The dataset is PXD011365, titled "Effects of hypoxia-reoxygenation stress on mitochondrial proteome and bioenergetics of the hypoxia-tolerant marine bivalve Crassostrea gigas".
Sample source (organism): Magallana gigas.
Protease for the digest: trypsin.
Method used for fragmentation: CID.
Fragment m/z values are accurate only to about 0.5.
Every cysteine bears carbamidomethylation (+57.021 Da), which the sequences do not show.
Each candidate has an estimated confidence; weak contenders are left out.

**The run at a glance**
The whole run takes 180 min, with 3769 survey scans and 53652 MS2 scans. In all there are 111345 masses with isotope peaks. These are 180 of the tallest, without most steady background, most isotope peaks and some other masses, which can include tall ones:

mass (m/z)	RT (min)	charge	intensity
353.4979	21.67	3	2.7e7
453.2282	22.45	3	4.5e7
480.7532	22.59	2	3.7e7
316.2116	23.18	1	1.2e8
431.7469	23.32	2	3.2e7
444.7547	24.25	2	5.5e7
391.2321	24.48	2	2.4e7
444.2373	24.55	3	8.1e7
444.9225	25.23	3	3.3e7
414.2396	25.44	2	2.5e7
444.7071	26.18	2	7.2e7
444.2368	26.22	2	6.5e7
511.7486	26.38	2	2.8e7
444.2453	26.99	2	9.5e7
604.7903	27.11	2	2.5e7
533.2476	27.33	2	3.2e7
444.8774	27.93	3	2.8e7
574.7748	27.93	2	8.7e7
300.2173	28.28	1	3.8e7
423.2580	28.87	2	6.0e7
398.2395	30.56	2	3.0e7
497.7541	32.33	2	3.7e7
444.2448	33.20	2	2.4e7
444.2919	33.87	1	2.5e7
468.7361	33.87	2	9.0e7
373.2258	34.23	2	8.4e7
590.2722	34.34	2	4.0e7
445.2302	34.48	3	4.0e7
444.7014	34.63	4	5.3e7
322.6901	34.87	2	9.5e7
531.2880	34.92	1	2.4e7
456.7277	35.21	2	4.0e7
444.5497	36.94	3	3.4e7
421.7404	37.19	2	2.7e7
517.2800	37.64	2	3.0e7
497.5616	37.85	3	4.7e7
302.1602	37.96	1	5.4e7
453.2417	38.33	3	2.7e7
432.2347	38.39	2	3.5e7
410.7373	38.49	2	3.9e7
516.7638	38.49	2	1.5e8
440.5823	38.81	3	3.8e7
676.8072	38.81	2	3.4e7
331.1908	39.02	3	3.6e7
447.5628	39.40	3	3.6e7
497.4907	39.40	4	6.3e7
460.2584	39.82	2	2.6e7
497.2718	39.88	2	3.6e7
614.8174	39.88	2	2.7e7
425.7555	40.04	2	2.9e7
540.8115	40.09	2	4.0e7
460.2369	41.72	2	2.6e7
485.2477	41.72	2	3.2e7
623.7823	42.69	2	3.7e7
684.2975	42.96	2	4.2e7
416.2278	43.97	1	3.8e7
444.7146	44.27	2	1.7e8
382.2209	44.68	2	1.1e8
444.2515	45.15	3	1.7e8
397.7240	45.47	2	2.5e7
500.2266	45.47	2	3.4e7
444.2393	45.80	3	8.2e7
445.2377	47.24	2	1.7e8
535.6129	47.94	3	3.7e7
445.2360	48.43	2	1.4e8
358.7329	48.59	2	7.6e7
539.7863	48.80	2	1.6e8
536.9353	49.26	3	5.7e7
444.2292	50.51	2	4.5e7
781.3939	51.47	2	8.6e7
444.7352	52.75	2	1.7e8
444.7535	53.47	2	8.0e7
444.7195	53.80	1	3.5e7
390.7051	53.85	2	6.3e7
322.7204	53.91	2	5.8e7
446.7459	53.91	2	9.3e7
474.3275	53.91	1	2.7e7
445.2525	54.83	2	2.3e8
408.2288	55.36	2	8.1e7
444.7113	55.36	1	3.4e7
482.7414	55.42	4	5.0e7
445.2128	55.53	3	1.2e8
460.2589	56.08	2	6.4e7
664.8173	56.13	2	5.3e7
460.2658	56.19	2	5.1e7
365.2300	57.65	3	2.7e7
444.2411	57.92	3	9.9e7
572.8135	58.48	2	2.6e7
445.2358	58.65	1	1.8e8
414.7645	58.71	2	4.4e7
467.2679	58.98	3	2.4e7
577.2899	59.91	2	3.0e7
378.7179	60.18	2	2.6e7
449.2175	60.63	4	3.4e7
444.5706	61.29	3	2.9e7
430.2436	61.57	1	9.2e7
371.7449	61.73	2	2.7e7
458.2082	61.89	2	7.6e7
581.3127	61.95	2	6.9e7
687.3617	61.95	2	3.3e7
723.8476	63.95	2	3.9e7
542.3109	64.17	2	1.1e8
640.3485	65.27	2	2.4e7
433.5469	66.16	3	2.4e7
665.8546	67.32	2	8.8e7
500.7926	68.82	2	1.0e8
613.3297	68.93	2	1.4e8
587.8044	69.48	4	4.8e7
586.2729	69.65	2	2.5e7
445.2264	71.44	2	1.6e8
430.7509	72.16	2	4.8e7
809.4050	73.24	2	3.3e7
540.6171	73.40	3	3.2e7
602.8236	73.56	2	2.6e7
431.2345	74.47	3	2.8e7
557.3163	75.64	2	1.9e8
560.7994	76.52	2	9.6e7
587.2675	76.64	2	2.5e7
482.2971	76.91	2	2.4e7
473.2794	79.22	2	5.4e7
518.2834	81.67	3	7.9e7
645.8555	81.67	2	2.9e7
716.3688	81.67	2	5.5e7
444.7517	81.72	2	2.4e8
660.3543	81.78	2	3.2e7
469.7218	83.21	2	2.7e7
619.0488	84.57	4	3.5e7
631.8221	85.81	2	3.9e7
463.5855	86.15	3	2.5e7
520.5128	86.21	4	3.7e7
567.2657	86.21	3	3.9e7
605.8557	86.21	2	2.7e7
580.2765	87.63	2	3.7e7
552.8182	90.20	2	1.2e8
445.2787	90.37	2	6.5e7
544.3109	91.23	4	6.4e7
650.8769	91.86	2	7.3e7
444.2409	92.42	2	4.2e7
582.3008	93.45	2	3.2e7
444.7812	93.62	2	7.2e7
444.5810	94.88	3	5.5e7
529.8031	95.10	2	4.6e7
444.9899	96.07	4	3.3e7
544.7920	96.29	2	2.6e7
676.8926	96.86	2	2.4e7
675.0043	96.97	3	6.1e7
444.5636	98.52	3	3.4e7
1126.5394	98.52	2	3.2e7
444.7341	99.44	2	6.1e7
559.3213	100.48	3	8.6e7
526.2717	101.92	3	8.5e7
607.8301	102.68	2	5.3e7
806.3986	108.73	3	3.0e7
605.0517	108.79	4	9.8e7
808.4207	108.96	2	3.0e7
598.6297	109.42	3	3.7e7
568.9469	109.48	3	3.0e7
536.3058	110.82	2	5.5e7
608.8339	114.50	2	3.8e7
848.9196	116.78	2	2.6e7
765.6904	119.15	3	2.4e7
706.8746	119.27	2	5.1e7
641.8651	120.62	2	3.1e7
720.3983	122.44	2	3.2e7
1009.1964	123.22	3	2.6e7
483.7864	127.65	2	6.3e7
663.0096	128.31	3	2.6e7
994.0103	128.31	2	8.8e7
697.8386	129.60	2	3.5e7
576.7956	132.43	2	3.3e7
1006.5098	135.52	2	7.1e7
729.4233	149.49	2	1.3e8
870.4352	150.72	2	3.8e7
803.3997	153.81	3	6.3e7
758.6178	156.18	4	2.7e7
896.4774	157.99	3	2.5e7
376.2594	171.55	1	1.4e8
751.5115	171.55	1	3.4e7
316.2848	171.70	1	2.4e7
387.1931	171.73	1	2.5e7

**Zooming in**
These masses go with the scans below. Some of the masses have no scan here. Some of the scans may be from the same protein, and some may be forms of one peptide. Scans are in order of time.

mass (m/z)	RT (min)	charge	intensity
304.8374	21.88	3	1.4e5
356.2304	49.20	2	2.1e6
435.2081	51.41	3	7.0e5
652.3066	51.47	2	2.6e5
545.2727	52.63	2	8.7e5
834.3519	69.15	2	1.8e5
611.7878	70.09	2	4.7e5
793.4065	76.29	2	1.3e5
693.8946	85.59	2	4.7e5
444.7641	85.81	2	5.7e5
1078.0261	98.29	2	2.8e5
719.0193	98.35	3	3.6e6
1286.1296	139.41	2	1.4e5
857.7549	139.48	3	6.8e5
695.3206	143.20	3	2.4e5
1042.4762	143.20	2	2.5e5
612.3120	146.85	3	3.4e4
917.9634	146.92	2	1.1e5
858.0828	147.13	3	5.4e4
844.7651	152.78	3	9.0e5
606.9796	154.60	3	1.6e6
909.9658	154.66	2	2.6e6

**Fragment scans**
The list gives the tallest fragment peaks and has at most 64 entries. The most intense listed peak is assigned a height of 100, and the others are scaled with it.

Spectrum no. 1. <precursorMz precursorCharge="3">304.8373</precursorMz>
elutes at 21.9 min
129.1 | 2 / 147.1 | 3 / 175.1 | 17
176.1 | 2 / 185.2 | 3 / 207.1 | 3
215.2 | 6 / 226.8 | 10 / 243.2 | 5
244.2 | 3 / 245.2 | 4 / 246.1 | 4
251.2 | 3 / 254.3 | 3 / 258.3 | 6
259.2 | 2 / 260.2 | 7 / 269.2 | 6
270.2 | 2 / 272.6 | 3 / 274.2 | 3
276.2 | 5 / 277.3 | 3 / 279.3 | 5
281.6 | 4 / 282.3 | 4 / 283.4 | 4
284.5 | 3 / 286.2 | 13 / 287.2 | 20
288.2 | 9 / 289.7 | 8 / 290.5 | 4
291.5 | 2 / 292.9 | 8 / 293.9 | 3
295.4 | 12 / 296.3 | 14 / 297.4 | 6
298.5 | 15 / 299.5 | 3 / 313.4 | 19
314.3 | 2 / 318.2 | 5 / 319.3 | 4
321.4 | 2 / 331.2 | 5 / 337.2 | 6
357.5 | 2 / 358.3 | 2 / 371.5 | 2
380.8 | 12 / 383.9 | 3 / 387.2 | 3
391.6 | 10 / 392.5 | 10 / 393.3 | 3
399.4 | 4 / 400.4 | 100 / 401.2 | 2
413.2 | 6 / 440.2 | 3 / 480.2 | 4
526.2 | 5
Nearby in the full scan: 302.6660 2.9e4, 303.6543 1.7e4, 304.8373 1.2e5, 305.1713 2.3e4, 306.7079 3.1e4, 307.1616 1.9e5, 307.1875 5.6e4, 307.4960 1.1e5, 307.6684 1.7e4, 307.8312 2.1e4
Best candidate: no reliable match

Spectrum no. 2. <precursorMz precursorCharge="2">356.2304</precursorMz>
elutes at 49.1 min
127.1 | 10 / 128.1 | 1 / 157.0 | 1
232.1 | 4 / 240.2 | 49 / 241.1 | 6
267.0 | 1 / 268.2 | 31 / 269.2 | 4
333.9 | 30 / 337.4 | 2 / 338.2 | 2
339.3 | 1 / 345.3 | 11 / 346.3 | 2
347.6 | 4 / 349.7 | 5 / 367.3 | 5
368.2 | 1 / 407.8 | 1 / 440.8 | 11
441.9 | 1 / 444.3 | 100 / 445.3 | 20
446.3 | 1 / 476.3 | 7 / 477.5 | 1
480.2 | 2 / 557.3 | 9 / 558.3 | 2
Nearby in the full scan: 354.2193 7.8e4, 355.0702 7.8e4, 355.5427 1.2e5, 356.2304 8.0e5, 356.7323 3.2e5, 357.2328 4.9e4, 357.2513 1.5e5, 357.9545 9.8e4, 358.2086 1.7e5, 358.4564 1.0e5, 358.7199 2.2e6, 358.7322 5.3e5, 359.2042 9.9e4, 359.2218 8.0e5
Best candidate: unknown

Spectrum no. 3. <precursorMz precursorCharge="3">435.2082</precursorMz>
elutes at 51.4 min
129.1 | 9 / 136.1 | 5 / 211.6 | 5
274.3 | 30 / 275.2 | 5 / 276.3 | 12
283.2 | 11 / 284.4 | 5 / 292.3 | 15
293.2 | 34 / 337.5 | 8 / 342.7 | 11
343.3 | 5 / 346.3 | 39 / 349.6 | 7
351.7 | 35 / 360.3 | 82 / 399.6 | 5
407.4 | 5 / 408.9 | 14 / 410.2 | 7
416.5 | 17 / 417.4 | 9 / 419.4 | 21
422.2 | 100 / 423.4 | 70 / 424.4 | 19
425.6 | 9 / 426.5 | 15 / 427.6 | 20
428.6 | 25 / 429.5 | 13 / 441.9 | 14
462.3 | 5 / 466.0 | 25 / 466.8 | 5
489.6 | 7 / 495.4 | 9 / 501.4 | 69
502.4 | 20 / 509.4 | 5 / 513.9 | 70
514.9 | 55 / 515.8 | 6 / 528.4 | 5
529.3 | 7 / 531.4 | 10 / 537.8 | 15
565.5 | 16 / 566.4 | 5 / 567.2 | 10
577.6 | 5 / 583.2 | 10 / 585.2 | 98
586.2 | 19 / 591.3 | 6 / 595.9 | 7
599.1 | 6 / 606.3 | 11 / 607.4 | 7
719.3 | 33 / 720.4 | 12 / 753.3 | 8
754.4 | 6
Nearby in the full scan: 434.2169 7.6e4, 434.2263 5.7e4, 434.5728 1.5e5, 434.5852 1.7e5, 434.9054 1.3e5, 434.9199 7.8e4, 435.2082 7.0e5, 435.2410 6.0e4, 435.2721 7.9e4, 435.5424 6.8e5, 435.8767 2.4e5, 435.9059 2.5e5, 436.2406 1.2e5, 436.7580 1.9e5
Best candidate: TKFDNLYSCR - very strong, 99%
From: Adenosylhomocysteinase (A0A8W8LM98, Magallana gigas)
Assigned peaks: imm(Y) = 136.1; y3²⁺ = 211.6; y4²⁺ = 293.2; y5²⁺ = 349.6; b6²⁺ = 360.3; y3 = 422.2; b7²⁺ = 441.9; y8²⁺ = 537.8; b9²⁺ = 565.5; y4-H2O = 567.2; y4 = 585.2; y4 iso1 = 586.2; b5 = 606.3; b6 = 719.3; b6 iso1 = 720.4

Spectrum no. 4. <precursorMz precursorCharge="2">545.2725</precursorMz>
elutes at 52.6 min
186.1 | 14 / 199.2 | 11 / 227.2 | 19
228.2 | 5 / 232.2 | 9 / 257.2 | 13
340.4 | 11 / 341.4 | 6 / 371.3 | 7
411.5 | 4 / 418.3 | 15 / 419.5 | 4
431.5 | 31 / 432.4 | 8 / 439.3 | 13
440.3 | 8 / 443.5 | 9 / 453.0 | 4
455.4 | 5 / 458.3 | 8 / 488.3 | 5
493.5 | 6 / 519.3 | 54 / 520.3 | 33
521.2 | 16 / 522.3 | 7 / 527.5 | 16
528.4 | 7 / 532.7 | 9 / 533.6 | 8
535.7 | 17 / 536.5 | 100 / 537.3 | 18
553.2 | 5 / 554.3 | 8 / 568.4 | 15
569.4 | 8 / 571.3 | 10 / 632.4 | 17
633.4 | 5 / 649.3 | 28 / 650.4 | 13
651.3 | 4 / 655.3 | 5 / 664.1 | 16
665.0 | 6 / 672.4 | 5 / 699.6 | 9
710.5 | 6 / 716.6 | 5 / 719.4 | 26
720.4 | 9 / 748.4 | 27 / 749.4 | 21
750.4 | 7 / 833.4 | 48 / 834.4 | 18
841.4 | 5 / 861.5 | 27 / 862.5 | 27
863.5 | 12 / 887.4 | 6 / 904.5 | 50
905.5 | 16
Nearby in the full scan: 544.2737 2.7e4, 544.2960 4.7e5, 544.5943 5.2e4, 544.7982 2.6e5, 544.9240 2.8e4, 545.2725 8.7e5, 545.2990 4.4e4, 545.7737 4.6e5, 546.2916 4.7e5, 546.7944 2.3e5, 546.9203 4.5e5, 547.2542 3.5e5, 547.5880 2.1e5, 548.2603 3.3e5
Best candidate: NAANSITWGR - strong, 90%
From: a variant or close relative of Threonine synthase-like 1 (CGI_10009616, K1PRV2, Magallana gigas)
Assigned peaks: b2 = 186.1; y2 = 232.2; b3 = 257.2; b4 = 371.3; y3 = 418.3; y3 iso1 = 419.5; b5 = 458.3; y9²⁺ = 488.3; y4 = 519.3; parent-H2O²⁺ = 536.5; b6-H2O = 553.2; b6-NH3 = 554.3; b6 = 571.3; y5 = 632.4; y5 iso1 = 633.4; b7-NH3 = 655.3; b7 = 672.4; y6 = 719.4; y6 iso1 = 720.4; y7 = 833.4; y7 iso1 = 834.4; b8-NH3 = 841.4; y8 = 904.5; y8 iso1 = 905.5

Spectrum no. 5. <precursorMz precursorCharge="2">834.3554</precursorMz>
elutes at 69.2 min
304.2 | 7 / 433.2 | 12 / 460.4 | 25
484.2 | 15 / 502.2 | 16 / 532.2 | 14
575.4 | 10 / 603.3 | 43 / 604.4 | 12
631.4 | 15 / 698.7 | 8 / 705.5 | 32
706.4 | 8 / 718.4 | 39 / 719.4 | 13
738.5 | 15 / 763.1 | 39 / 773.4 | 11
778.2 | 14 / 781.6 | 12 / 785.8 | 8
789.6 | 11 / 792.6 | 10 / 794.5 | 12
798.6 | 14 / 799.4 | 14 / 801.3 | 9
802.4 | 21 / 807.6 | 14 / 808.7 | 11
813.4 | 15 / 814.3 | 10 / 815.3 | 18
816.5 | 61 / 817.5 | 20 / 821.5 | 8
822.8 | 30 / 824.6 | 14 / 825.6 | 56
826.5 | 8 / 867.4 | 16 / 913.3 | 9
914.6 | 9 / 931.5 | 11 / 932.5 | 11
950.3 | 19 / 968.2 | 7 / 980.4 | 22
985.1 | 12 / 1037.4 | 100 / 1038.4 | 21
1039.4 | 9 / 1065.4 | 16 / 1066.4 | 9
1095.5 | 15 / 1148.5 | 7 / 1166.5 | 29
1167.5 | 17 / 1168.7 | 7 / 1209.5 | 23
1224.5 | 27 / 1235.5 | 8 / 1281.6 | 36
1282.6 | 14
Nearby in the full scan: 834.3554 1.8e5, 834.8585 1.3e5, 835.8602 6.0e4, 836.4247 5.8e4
Best candidate: (+42.01)-TDKDEGFDDAVEER - very strong, 99%
From: Histone-binding protein RBBP4-like N-terminal domain-containing protein (A0A8W8J6D8, Magallana gigas)
Assigned peaks: y2 = 304.2; y3 = 433.2; b4-H2O = 484.2; b4 = 502.2; y4 = 532.2; y5 = 603.3; y5 iso1 = 604.4; y12²⁺ = 705.5; y6 = 718.4; y6 iso1 = 719.4; y13²⁺ = 763.1; y7-H2O = 815.3; parent-H2O²⁺ = 825.6; b8 = 950.3; y8 = 980.4; y9 = 1037.4; y9 iso1 = 1038.4; b9 = 1065.4; b9 iso1 = 1066.4; y10-H2O = 1148.5; y10 = 1166.5; y10 iso1 = 1167.5; b11 = 1235.5; y11 = 1281.6; y11 iso1 = 1282.6

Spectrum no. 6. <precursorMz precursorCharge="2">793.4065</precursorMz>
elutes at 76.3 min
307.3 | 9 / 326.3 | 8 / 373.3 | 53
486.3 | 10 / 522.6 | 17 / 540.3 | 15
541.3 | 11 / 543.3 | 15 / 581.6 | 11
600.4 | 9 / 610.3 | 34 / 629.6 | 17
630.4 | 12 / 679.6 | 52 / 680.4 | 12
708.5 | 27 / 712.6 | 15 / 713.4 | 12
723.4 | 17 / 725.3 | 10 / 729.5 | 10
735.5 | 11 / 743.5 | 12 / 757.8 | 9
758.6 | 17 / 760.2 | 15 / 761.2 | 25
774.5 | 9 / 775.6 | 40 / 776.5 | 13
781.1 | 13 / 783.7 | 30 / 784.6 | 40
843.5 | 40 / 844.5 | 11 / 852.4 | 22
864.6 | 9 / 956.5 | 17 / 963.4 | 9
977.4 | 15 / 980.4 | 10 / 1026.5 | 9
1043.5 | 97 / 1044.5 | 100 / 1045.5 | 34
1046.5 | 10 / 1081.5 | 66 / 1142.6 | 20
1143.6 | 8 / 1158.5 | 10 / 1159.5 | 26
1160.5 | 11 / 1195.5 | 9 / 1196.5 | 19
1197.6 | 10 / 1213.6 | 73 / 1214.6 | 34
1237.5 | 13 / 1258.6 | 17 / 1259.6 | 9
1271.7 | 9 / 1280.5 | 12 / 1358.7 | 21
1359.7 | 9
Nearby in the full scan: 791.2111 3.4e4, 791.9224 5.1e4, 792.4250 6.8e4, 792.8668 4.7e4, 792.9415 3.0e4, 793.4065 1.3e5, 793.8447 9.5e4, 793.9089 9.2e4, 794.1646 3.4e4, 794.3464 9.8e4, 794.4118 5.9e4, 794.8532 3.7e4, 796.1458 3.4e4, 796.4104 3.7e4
Best candidate: NLSEVSLNENLPEK - very strong, 99%
From: Adenosylhomocysteinase (A0A8W8LM98, Magallana gigas)
Assigned peaks: y3 = 373.3; y4 = 486.3; b5 = 543.3; y5 = 600.4; b7-H2O = 725.3; y6 = 729.5; b7 = 743.5; parent-H2O²⁺ = 784.6; y7 = 843.5; y7 iso1 = 844.5; y8 = 956.5; y9-NH3 = 1026.5; y9 = 1043.5; y10 = 1142.6; y10 iso1 = 1143.6; b11-NH3 = 1196.5; b11-NH3 iso1 = 1197.6; b11 = 1213.6; b11 iso1 = 1214.6; y11 = 1271.7; y12 = 1358.7; y12 iso1 = 1359.7

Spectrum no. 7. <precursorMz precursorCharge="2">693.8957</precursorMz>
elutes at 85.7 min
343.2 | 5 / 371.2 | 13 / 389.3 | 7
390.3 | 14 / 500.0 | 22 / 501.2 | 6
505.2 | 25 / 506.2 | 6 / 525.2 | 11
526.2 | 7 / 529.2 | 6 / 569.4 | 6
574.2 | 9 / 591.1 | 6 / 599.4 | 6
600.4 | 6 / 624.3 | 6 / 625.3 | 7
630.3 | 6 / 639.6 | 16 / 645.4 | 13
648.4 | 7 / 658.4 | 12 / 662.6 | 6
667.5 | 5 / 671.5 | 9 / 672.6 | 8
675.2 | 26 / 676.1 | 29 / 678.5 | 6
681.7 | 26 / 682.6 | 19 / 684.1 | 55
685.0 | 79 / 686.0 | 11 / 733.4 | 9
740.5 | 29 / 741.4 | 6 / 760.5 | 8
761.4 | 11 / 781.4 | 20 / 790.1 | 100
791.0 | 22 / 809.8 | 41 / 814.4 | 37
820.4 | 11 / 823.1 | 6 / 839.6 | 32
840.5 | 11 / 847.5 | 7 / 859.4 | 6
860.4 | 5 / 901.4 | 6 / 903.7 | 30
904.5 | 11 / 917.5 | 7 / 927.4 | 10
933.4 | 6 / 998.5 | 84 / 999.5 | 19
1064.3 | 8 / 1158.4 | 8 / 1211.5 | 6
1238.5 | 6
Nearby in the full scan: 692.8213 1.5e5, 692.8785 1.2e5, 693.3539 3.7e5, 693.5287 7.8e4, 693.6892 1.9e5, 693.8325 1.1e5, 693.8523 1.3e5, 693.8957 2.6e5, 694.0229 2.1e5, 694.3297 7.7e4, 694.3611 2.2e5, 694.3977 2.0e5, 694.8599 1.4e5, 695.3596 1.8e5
Best candidate: no peptide assigned

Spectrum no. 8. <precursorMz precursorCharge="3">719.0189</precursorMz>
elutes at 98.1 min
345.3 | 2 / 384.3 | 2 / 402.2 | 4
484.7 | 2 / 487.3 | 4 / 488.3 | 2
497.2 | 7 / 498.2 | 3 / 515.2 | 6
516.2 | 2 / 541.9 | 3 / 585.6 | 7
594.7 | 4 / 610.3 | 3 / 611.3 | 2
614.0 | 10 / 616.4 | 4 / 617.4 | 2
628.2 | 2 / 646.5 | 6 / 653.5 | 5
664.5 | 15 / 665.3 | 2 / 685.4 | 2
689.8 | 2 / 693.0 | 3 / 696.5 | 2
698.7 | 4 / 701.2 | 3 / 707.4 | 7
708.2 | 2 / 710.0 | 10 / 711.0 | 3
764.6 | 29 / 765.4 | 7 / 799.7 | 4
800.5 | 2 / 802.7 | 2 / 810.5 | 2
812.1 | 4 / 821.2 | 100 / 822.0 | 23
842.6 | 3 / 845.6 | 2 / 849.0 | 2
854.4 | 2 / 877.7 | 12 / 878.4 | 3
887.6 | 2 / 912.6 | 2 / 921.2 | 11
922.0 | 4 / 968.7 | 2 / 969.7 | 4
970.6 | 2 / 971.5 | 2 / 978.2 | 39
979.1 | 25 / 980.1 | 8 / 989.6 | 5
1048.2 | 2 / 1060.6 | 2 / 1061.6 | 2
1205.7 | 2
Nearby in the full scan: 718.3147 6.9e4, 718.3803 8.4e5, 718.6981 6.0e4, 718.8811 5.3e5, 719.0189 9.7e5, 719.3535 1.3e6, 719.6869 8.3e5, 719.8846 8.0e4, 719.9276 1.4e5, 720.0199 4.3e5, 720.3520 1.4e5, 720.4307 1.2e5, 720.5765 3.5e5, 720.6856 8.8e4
Best candidate: AENSIISLTGSNPLHDEAMR - very strong, 99%
From: Threonine synthase-like 1 (CGI_10009616, K1PRV2, Magallana gigas)
Assigned peaks: b4 = 402.2; b5-H2O = 497.2; b5 = 515.2; b5 iso1 = 516.2; b6-H2O = 610.3; y11²⁺ = 614.0; b6 = 628.2; y12²⁺ = 664.5; y14²⁺ = 764.6; b8-H2O = 810.5; y15²⁺ = 821.2; y7-NH3 = 854.4; y16²⁺ = 877.7; y17²⁺ = 921.2; y18²⁺ = 978.2

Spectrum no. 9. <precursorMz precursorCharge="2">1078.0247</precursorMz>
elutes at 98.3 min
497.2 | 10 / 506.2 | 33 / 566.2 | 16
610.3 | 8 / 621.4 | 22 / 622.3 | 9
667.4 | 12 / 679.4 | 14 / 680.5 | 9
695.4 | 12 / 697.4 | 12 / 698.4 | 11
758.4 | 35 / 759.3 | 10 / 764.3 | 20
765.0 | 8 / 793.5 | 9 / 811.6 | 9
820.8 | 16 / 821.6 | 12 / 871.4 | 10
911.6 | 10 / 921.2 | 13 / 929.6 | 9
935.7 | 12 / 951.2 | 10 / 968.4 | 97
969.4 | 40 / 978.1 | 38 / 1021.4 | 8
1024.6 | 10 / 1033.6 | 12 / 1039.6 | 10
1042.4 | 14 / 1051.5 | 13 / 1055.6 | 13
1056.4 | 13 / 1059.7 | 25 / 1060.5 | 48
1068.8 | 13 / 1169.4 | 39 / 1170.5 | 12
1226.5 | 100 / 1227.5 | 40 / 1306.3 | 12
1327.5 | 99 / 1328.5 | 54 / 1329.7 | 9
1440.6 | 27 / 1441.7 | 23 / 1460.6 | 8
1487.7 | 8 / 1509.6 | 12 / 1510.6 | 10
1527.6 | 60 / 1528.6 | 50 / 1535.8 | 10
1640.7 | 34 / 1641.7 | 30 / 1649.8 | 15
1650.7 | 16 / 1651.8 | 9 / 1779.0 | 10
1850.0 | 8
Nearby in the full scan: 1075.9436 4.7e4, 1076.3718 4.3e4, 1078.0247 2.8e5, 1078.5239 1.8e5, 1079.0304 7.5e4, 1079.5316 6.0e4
Same neutral mass as scan 8, in a different charge state and at about the same time. Shared peaks include that scan's y14²⁺, y15²⁺ and y18²⁺.
Best candidate: AENSIISLTGSNPLHDEAMR - very strong, 99%
From: Threonine synthase-like 1 (CGI_10009616, K1PRV2, Magallana gigas)
Assigned peaks: b5-H2O = 497.2; y4 = 506.2; b6-H2O = 610.3; b7-H2O = 697.4; y6 = 758.4; y6 iso1 = 759.3; y14²⁺ = 764.3; y15²⁺ = 820.8; y7 = 871.4; y8 = 968.4; y8 iso1 = 969.4; y18²⁺ = 978.1; y19-H2O²⁺ = 1033.6; y19²⁺ = 1042.4; parent-H2O²⁺ = 1068.8; y10 = 1169.4; y11 = 1226.5; y11 iso1 = 1227.5; y12 = 1327.5; y12 iso1 = 1328.5; y13 = 1440.6; y13 iso1 = 1441.7; y14-H2O = 1509.6; y14 = 1527.6; y14 iso1 = 1528.6; y15 = 1640.7; y15 iso1 = 1641.7; b16 = 1649.8; b16 iso1 = 1650.7

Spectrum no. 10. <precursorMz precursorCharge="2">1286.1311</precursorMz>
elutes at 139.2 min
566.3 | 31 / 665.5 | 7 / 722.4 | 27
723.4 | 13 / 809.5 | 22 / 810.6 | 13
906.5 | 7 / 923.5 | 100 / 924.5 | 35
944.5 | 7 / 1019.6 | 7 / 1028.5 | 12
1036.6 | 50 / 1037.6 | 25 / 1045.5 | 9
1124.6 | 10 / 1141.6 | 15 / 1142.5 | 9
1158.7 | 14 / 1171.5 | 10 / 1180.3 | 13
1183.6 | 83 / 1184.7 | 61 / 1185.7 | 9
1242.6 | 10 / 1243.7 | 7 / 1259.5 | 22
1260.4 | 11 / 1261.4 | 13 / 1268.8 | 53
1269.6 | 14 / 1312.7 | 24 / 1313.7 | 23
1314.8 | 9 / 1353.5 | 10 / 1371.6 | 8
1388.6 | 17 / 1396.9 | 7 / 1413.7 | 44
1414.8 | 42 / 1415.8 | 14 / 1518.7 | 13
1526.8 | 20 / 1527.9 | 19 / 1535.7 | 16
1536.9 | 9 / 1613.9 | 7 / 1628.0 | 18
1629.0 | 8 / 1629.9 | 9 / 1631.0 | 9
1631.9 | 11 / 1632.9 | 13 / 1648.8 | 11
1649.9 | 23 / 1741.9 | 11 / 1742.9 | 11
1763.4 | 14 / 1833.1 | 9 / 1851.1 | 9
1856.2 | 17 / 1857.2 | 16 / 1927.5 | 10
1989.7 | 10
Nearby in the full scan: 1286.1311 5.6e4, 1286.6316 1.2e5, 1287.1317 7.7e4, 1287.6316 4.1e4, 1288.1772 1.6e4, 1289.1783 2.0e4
Best candidate: LVCASNANNTLTEFINSGVYDIR - very strong, 99%
From: Threonine synthase-like 1 (CGI_10009616, K1PRV2, Magallana gigas)
Assigned peaks: y4 = 566.3; y5 = 665.5; y6 = 722.4; y6 iso1 = 723.4; y7 = 809.5; y7 iso1 = 810.6; y8-NH3 = 906.5; y8 = 923.5; y8 iso1 = 924.5; b9 = 944.5; y9-NH3 = 1019.6; b10-NH3 = 1028.5; y9 = 1036.6; y9 iso1 = 1037.6; b10 = 1045.5; b11-NH3 = 1141.6; b11-NH3 iso1 = 1142.5; b11 = 1158.7; y21²⁺ = 1180.3; y10 = 1183.6; y10 iso1 = 1184.7; b12-NH3 = 1242.6; b12-NH3 iso1 = 1243.7; b12 = 1259.5; b12 iso1 = 1260.4; y11 = 1312.7; y11 iso1 = 1313.7; b13-NH3 = 1371.6; b13 = 1388.6; y12 = 1413.7; y12 iso1 = 1414.8; b14-NH3 = 1518.7; y13 = 1526.8; y13 iso1 = 1527.9; b14 = 1535.7; b14 iso1 = 1536.9; y14 = 1628.0; y14 iso1 = 1629.0; b15-NH3 = 1631.9; b15-NH3 iso1 = 1632.9; b15 = 1648.8; y15 = 1741.9; y15 iso1 = 1742.9

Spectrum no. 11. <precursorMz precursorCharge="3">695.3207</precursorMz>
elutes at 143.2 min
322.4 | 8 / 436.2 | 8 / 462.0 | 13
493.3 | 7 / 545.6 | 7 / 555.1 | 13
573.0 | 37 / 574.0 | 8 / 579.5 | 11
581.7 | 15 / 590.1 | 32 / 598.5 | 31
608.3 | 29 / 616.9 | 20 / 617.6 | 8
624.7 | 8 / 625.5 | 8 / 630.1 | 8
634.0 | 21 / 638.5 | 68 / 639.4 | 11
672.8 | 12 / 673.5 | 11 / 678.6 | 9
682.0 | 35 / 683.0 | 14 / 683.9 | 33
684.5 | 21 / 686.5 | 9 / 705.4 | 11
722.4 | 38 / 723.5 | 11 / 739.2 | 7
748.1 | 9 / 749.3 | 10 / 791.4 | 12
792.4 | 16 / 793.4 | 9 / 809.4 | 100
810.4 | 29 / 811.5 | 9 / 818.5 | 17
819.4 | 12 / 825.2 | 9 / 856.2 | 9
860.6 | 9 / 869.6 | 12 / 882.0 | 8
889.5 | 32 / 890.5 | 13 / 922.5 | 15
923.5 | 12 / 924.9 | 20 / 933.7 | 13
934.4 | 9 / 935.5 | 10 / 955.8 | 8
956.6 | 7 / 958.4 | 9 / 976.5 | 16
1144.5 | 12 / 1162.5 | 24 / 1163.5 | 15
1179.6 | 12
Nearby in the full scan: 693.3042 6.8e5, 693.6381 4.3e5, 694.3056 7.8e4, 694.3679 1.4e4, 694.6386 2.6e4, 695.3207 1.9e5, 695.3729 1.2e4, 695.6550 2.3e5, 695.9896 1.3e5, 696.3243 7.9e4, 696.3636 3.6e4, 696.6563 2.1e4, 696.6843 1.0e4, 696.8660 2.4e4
Best candidate: AFQDQDLASWLSNN(+0.98)GNFR - strong, 95%
From: Threonine synthase-like 1 (CGI_10009616, K1PRV2, Magallana gigas)
Assigned peaks: y2 = 322.4; y3 = 436.2; y8²⁺ = 462.0; y4 = 493.3; y9²⁺ = 555.1; b10-H2O²⁺ = 573.0; y10²⁺ = 598.5; y5 = 608.3; y11²⁺ = 634.0; b11²⁺ = 638.5; b12²⁺ = 682.0; b6 = 705.4; y6 = 722.4; y6 iso1 = 723.5; y13²⁺ = 748.1; y7-H2O = 791.4; y7-NH3 = 792.4; y7-NH3 iso1 = 793.4; y7 = 809.4; y7 iso1 = 810.4; b7 = 818.5; b15²⁺ = 825.2; y15²⁺ = 869.6; b16²⁺ = 882.0; b8 = 889.5; b8 iso1 = 890.5; y8 = 922.5; y16²⁺ = 933.7; b17²⁺ = 955.8; b9 = 976.5; b10-H2O = 1144.5; b10 = 1162.5; b10 iso1 = 1163.5

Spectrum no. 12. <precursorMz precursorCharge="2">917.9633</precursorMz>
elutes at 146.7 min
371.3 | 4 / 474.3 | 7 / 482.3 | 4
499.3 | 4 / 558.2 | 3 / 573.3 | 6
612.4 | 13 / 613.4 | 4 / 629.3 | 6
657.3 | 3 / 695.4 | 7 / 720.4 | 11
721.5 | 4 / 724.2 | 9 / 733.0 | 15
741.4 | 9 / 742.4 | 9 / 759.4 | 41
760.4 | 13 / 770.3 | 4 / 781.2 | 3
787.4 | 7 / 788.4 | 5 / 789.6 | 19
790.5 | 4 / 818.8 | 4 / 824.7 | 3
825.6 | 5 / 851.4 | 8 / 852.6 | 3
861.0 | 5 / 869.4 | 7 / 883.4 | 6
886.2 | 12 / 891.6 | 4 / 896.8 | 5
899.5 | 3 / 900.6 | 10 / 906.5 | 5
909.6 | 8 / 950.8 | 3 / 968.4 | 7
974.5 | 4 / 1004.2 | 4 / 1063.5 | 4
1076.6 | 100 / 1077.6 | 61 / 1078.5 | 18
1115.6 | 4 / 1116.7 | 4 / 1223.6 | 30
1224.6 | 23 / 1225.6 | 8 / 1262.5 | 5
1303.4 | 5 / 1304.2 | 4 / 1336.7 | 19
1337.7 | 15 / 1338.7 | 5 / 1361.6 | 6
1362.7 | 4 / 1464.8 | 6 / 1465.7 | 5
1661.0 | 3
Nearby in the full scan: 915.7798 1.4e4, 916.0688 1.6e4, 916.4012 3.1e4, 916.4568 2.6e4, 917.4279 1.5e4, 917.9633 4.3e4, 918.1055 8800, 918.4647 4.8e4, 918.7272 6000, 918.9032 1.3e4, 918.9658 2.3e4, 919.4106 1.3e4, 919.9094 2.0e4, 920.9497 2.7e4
Best candidate: DAALQLM(+15.99)PQMFVDALR - very strong, 99%
From: Threonine synthase-like 1 (CGI_10009616, K1PRV2, Magallana gigas)
Assigned peaks: b4 = 371.3; y4 = 474.3; b5-NH3 = 482.3; b5 = 499.3; y5 = 573.3; b6 = 612.4; b6 iso1 = 613.4; y6 = 720.4; y6 iso1 = 721.5; y12-H2O²⁺ = 724.2; y12²⁺ = 733.0; b7-H2O = 741.4; b7 = 759.4; b7 iso1 = 760.4; y13²⁺ = 789.6; y7 = 851.4; y9 = 1076.6; y9 iso1 = 1077.6; b10 = 1115.6; y10 = 1223.6; y10 iso1 = 1224.6; b11 = 1262.5; y11 = 1336.7; y11 iso1 = 1337.7; b12 = 1361.6; b12 iso1 = 1362.7; y12 = 1464.8; y12 iso1 = 1465.7

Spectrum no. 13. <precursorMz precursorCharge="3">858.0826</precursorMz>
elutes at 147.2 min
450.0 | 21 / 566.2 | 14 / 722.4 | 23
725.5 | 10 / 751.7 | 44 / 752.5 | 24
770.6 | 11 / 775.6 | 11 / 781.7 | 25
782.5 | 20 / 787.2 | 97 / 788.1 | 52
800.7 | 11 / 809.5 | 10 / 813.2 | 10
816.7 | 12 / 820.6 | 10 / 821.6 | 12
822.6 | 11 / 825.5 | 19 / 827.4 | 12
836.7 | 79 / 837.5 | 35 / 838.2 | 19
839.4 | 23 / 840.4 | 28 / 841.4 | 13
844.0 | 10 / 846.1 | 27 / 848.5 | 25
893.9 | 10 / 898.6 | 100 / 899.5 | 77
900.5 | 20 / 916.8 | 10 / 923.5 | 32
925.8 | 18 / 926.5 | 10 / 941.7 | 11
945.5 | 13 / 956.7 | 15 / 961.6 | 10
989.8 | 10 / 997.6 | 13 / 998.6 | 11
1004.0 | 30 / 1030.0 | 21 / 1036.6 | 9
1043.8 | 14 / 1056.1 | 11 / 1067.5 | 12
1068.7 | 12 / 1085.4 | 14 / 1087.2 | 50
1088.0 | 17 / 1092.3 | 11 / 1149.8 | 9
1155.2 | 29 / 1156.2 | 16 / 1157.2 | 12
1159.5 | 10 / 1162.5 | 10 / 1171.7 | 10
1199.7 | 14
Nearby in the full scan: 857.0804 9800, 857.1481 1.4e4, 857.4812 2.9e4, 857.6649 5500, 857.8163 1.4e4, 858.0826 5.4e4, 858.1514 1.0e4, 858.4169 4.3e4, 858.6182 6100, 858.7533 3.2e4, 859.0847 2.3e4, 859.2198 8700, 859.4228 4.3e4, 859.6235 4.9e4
Best candidate: LVCASNANN(+0.98)TLTEFINSGVYDIR - weak, 40%; else LVCASNAN(+0.98)NTLTEFINSGVYDIR - very weak, 25%; else LVCASN(+0.98)ANNTLTEFINSGVYDIR - very weak, 25%
From: Threonine synthase-like 1 (CGI_10009616, K1PRV2, Magallana gigas)
Assigned peaks, taking the likeliest candidate: y4 = 566.2; y6 = 722.4; y7 = 809.5; b15²⁺ = 825.5; y8 = 923.5; b9 = 945.5; b19²⁺ = 1004.0; y9 = 1036.6; b11 = 1159.5; b22²⁺ = 1199.7

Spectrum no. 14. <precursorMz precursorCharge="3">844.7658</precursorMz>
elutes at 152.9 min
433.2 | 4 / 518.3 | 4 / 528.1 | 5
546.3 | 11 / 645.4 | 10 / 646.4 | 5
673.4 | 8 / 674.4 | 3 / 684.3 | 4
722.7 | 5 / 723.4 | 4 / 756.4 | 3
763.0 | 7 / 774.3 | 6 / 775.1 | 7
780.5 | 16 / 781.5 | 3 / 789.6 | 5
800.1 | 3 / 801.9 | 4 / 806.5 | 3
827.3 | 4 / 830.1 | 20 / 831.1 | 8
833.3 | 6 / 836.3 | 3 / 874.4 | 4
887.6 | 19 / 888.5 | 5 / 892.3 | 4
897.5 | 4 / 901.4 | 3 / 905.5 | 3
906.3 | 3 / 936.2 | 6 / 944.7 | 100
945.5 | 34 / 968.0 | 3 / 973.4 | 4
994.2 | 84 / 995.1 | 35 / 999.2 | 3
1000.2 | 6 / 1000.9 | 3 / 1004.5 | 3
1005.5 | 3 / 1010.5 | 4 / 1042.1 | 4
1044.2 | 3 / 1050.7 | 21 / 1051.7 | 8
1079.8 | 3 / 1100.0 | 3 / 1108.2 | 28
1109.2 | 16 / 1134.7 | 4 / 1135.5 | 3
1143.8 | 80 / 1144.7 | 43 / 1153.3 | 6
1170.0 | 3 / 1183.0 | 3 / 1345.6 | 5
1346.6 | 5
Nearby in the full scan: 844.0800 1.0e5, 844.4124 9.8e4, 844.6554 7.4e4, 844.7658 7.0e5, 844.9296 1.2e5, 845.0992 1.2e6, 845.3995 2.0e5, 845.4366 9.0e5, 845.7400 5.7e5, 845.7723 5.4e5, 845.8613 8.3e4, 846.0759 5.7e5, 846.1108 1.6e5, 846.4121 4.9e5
Best candidate: FVADLVNDVDVPMIINATAHYSK - very strong, 99%
From: Threonine synthase-like 1 (CGI_10009616, K1PRV2, Magallana gigas)
Assigned peaks: b4 = 433.2; b5 = 546.3; b6 = 645.4; b6 iso1 = 646.4; y12²⁺ = 673.4; y14²⁺ = 780.5; y15²⁺ = 830.1; y16²⁺ = 887.6; y17²⁺ = 944.7; b9 = 973.4; y18²⁺ = 994.2; y9 = 1004.5; y19²⁺ = 1050.7; y20²⁺ = 1108.2; y21²⁺ = 1143.8; y12 = 1345.6; y12 iso1 = 1346.6

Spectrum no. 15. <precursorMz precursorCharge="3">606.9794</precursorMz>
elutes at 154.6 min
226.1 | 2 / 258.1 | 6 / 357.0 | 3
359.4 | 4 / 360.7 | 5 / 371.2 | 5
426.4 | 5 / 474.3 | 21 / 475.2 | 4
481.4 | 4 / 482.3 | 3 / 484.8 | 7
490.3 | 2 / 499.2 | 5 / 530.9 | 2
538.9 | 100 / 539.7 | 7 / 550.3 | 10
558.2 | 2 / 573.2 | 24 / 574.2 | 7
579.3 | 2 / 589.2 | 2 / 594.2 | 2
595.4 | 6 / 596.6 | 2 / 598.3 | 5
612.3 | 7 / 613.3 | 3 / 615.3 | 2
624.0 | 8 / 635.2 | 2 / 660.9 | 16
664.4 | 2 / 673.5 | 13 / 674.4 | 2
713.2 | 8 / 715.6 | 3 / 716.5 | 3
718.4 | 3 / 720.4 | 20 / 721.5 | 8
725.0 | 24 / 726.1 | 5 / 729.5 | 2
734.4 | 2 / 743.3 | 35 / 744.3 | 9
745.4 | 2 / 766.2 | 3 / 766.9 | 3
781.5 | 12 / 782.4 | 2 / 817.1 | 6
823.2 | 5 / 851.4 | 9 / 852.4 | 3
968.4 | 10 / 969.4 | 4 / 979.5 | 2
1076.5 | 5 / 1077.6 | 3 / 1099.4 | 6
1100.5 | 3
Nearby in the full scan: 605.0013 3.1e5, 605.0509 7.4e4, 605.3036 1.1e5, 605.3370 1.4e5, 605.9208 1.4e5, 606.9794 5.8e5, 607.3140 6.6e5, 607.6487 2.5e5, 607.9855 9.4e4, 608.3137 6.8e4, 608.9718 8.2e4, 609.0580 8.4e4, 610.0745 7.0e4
Relative to scan 12, the neutral mass is about 16.00 Da lighter. The peaks in common include that scan's b4, b5, b6, y4, y5, y6, y7 and y9. Moved by the same mass, divided by the ion's charge: scan 12's b7 to 743.3, b10 to 1099.4, y12²⁺ to 725.0, y13²⁺ to 781.5.
Best candidate: DAALQLMPQMFVDALR - very strong, 99%
From: Threonine synthase-like 1 (CGI_10009616, K1PRV2, Magallana gigas)
Assigned peaks: b3 = 258.1; y6²⁺ = 360.7; b4 = 371.2; y4 = 474.3; y4 iso1 = 475.2; b9²⁺ = 484.8; b5 = 499.2; y9²⁺ = 538.9; b10²⁺ = 550.3; y5 = 573.2; y5 iso1 = 574.2; b6 = 612.3; b6 iso1 = 613.3; b11²⁺ = 624.0; y11²⁺ = 660.9; b12²⁺ = 673.5; y6 = 720.4; y6 iso1 = 721.5; y12²⁺ = 725.0; b7 = 743.3; b7 iso1 = 744.3; y13²⁺ = 781.5; y14²⁺ = 817.1; y7 = 851.4; b9 = 968.4; b9 iso1 = 969.4; y8 = 979.5; y9 = 1076.5; y9 iso1 = 1077.6; b10 = 1099.4; b10 iso1 = 1100.5

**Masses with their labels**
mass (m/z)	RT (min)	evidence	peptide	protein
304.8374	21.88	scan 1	unknown	-
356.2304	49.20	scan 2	unknown	-
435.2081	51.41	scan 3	TKFDNLYSCR	Adenosylhomocysteinase (A0A8W8LM98)
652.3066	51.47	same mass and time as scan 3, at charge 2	TKFDNLYSCR	Adenosylhomocysteinase (A0A8W8LM98)
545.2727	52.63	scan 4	NAANSITWGR	a variant or close relative of Threonine synthase-like 1 (K1PRV2)
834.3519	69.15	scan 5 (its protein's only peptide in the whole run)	(+42.01)-TDKDEGFDDAVEER	Histone-binding protein RBBP4-like N-terminal domain-containing protein (A0A8W8J6D8) (rests on one peptide)
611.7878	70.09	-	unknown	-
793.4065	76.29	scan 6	NLSEVSLNENLPEK	Adenosylhomocysteinase (A0A8W8LM98)
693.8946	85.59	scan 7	unknown	-
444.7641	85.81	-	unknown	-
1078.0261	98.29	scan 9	AENSIISLTGSNPLHDEAMR	Threonine synthase-like 1 (K1PRV2)
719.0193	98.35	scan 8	AENSIISLTGSNPLHDEAMR	Threonine synthase-like 1 (K1PRV2)
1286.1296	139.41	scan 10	LVCASNANNTLTEFINSGVYDIR	Threonine synthase-like 1 (K1PRV2)
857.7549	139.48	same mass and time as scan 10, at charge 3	LVCASNANNTLTEFINSGVYDIR	Threonine synthase-like 1 (K1PRV2)
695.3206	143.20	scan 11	AFQDQDLASWLSNN(+0.98)GNFR	Threonine synthase-like 1 (K1PRV2)
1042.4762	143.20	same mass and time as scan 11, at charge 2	AFQDQDLASWLSNN(+0.98)GNFR	Threonine synthase-like 1 (K1PRV2)
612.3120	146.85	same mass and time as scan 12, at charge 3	DAALQLM(+15.99)PQMFVDALR	Threonine synthase-like 1 (K1PRV2)
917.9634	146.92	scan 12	DAALQLM(+15.99)PQMFVDALR	Threonine synthase-like 1 (K1PRV2)
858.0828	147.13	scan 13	LVCASNANN(+0.98)TLTEFINSGVYDIR (site uncertain)	Threonine synthase-like 1 (K1PRV2)
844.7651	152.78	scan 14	FVADLVNDVDVPMIINATAHYSK	Threonine synthase-like 1 (K1PRV2)
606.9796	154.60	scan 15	DAALQLMPQMFVDALR	Threonine synthase-like 1 (K1PRV2)
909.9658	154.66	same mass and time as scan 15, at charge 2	DAALQLMPQMFVDALR	Threonine synthase-like 1 (K1PRV2)

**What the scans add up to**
- Scans 3 and 6: 2 peptides of Adenosylhomocysteinase (A0A8W8LM98, Magallana gigas). These scans cover residues 9-22 and 280-289 of its 525 residues.
- Scans 4, 8, 9, 10, 11, 12, 13, 14 and 15: 6 peptides of Threonine synthase-like 1 (CGI_10009616, K1PRV2, Magallana gigas) or of its close relatives.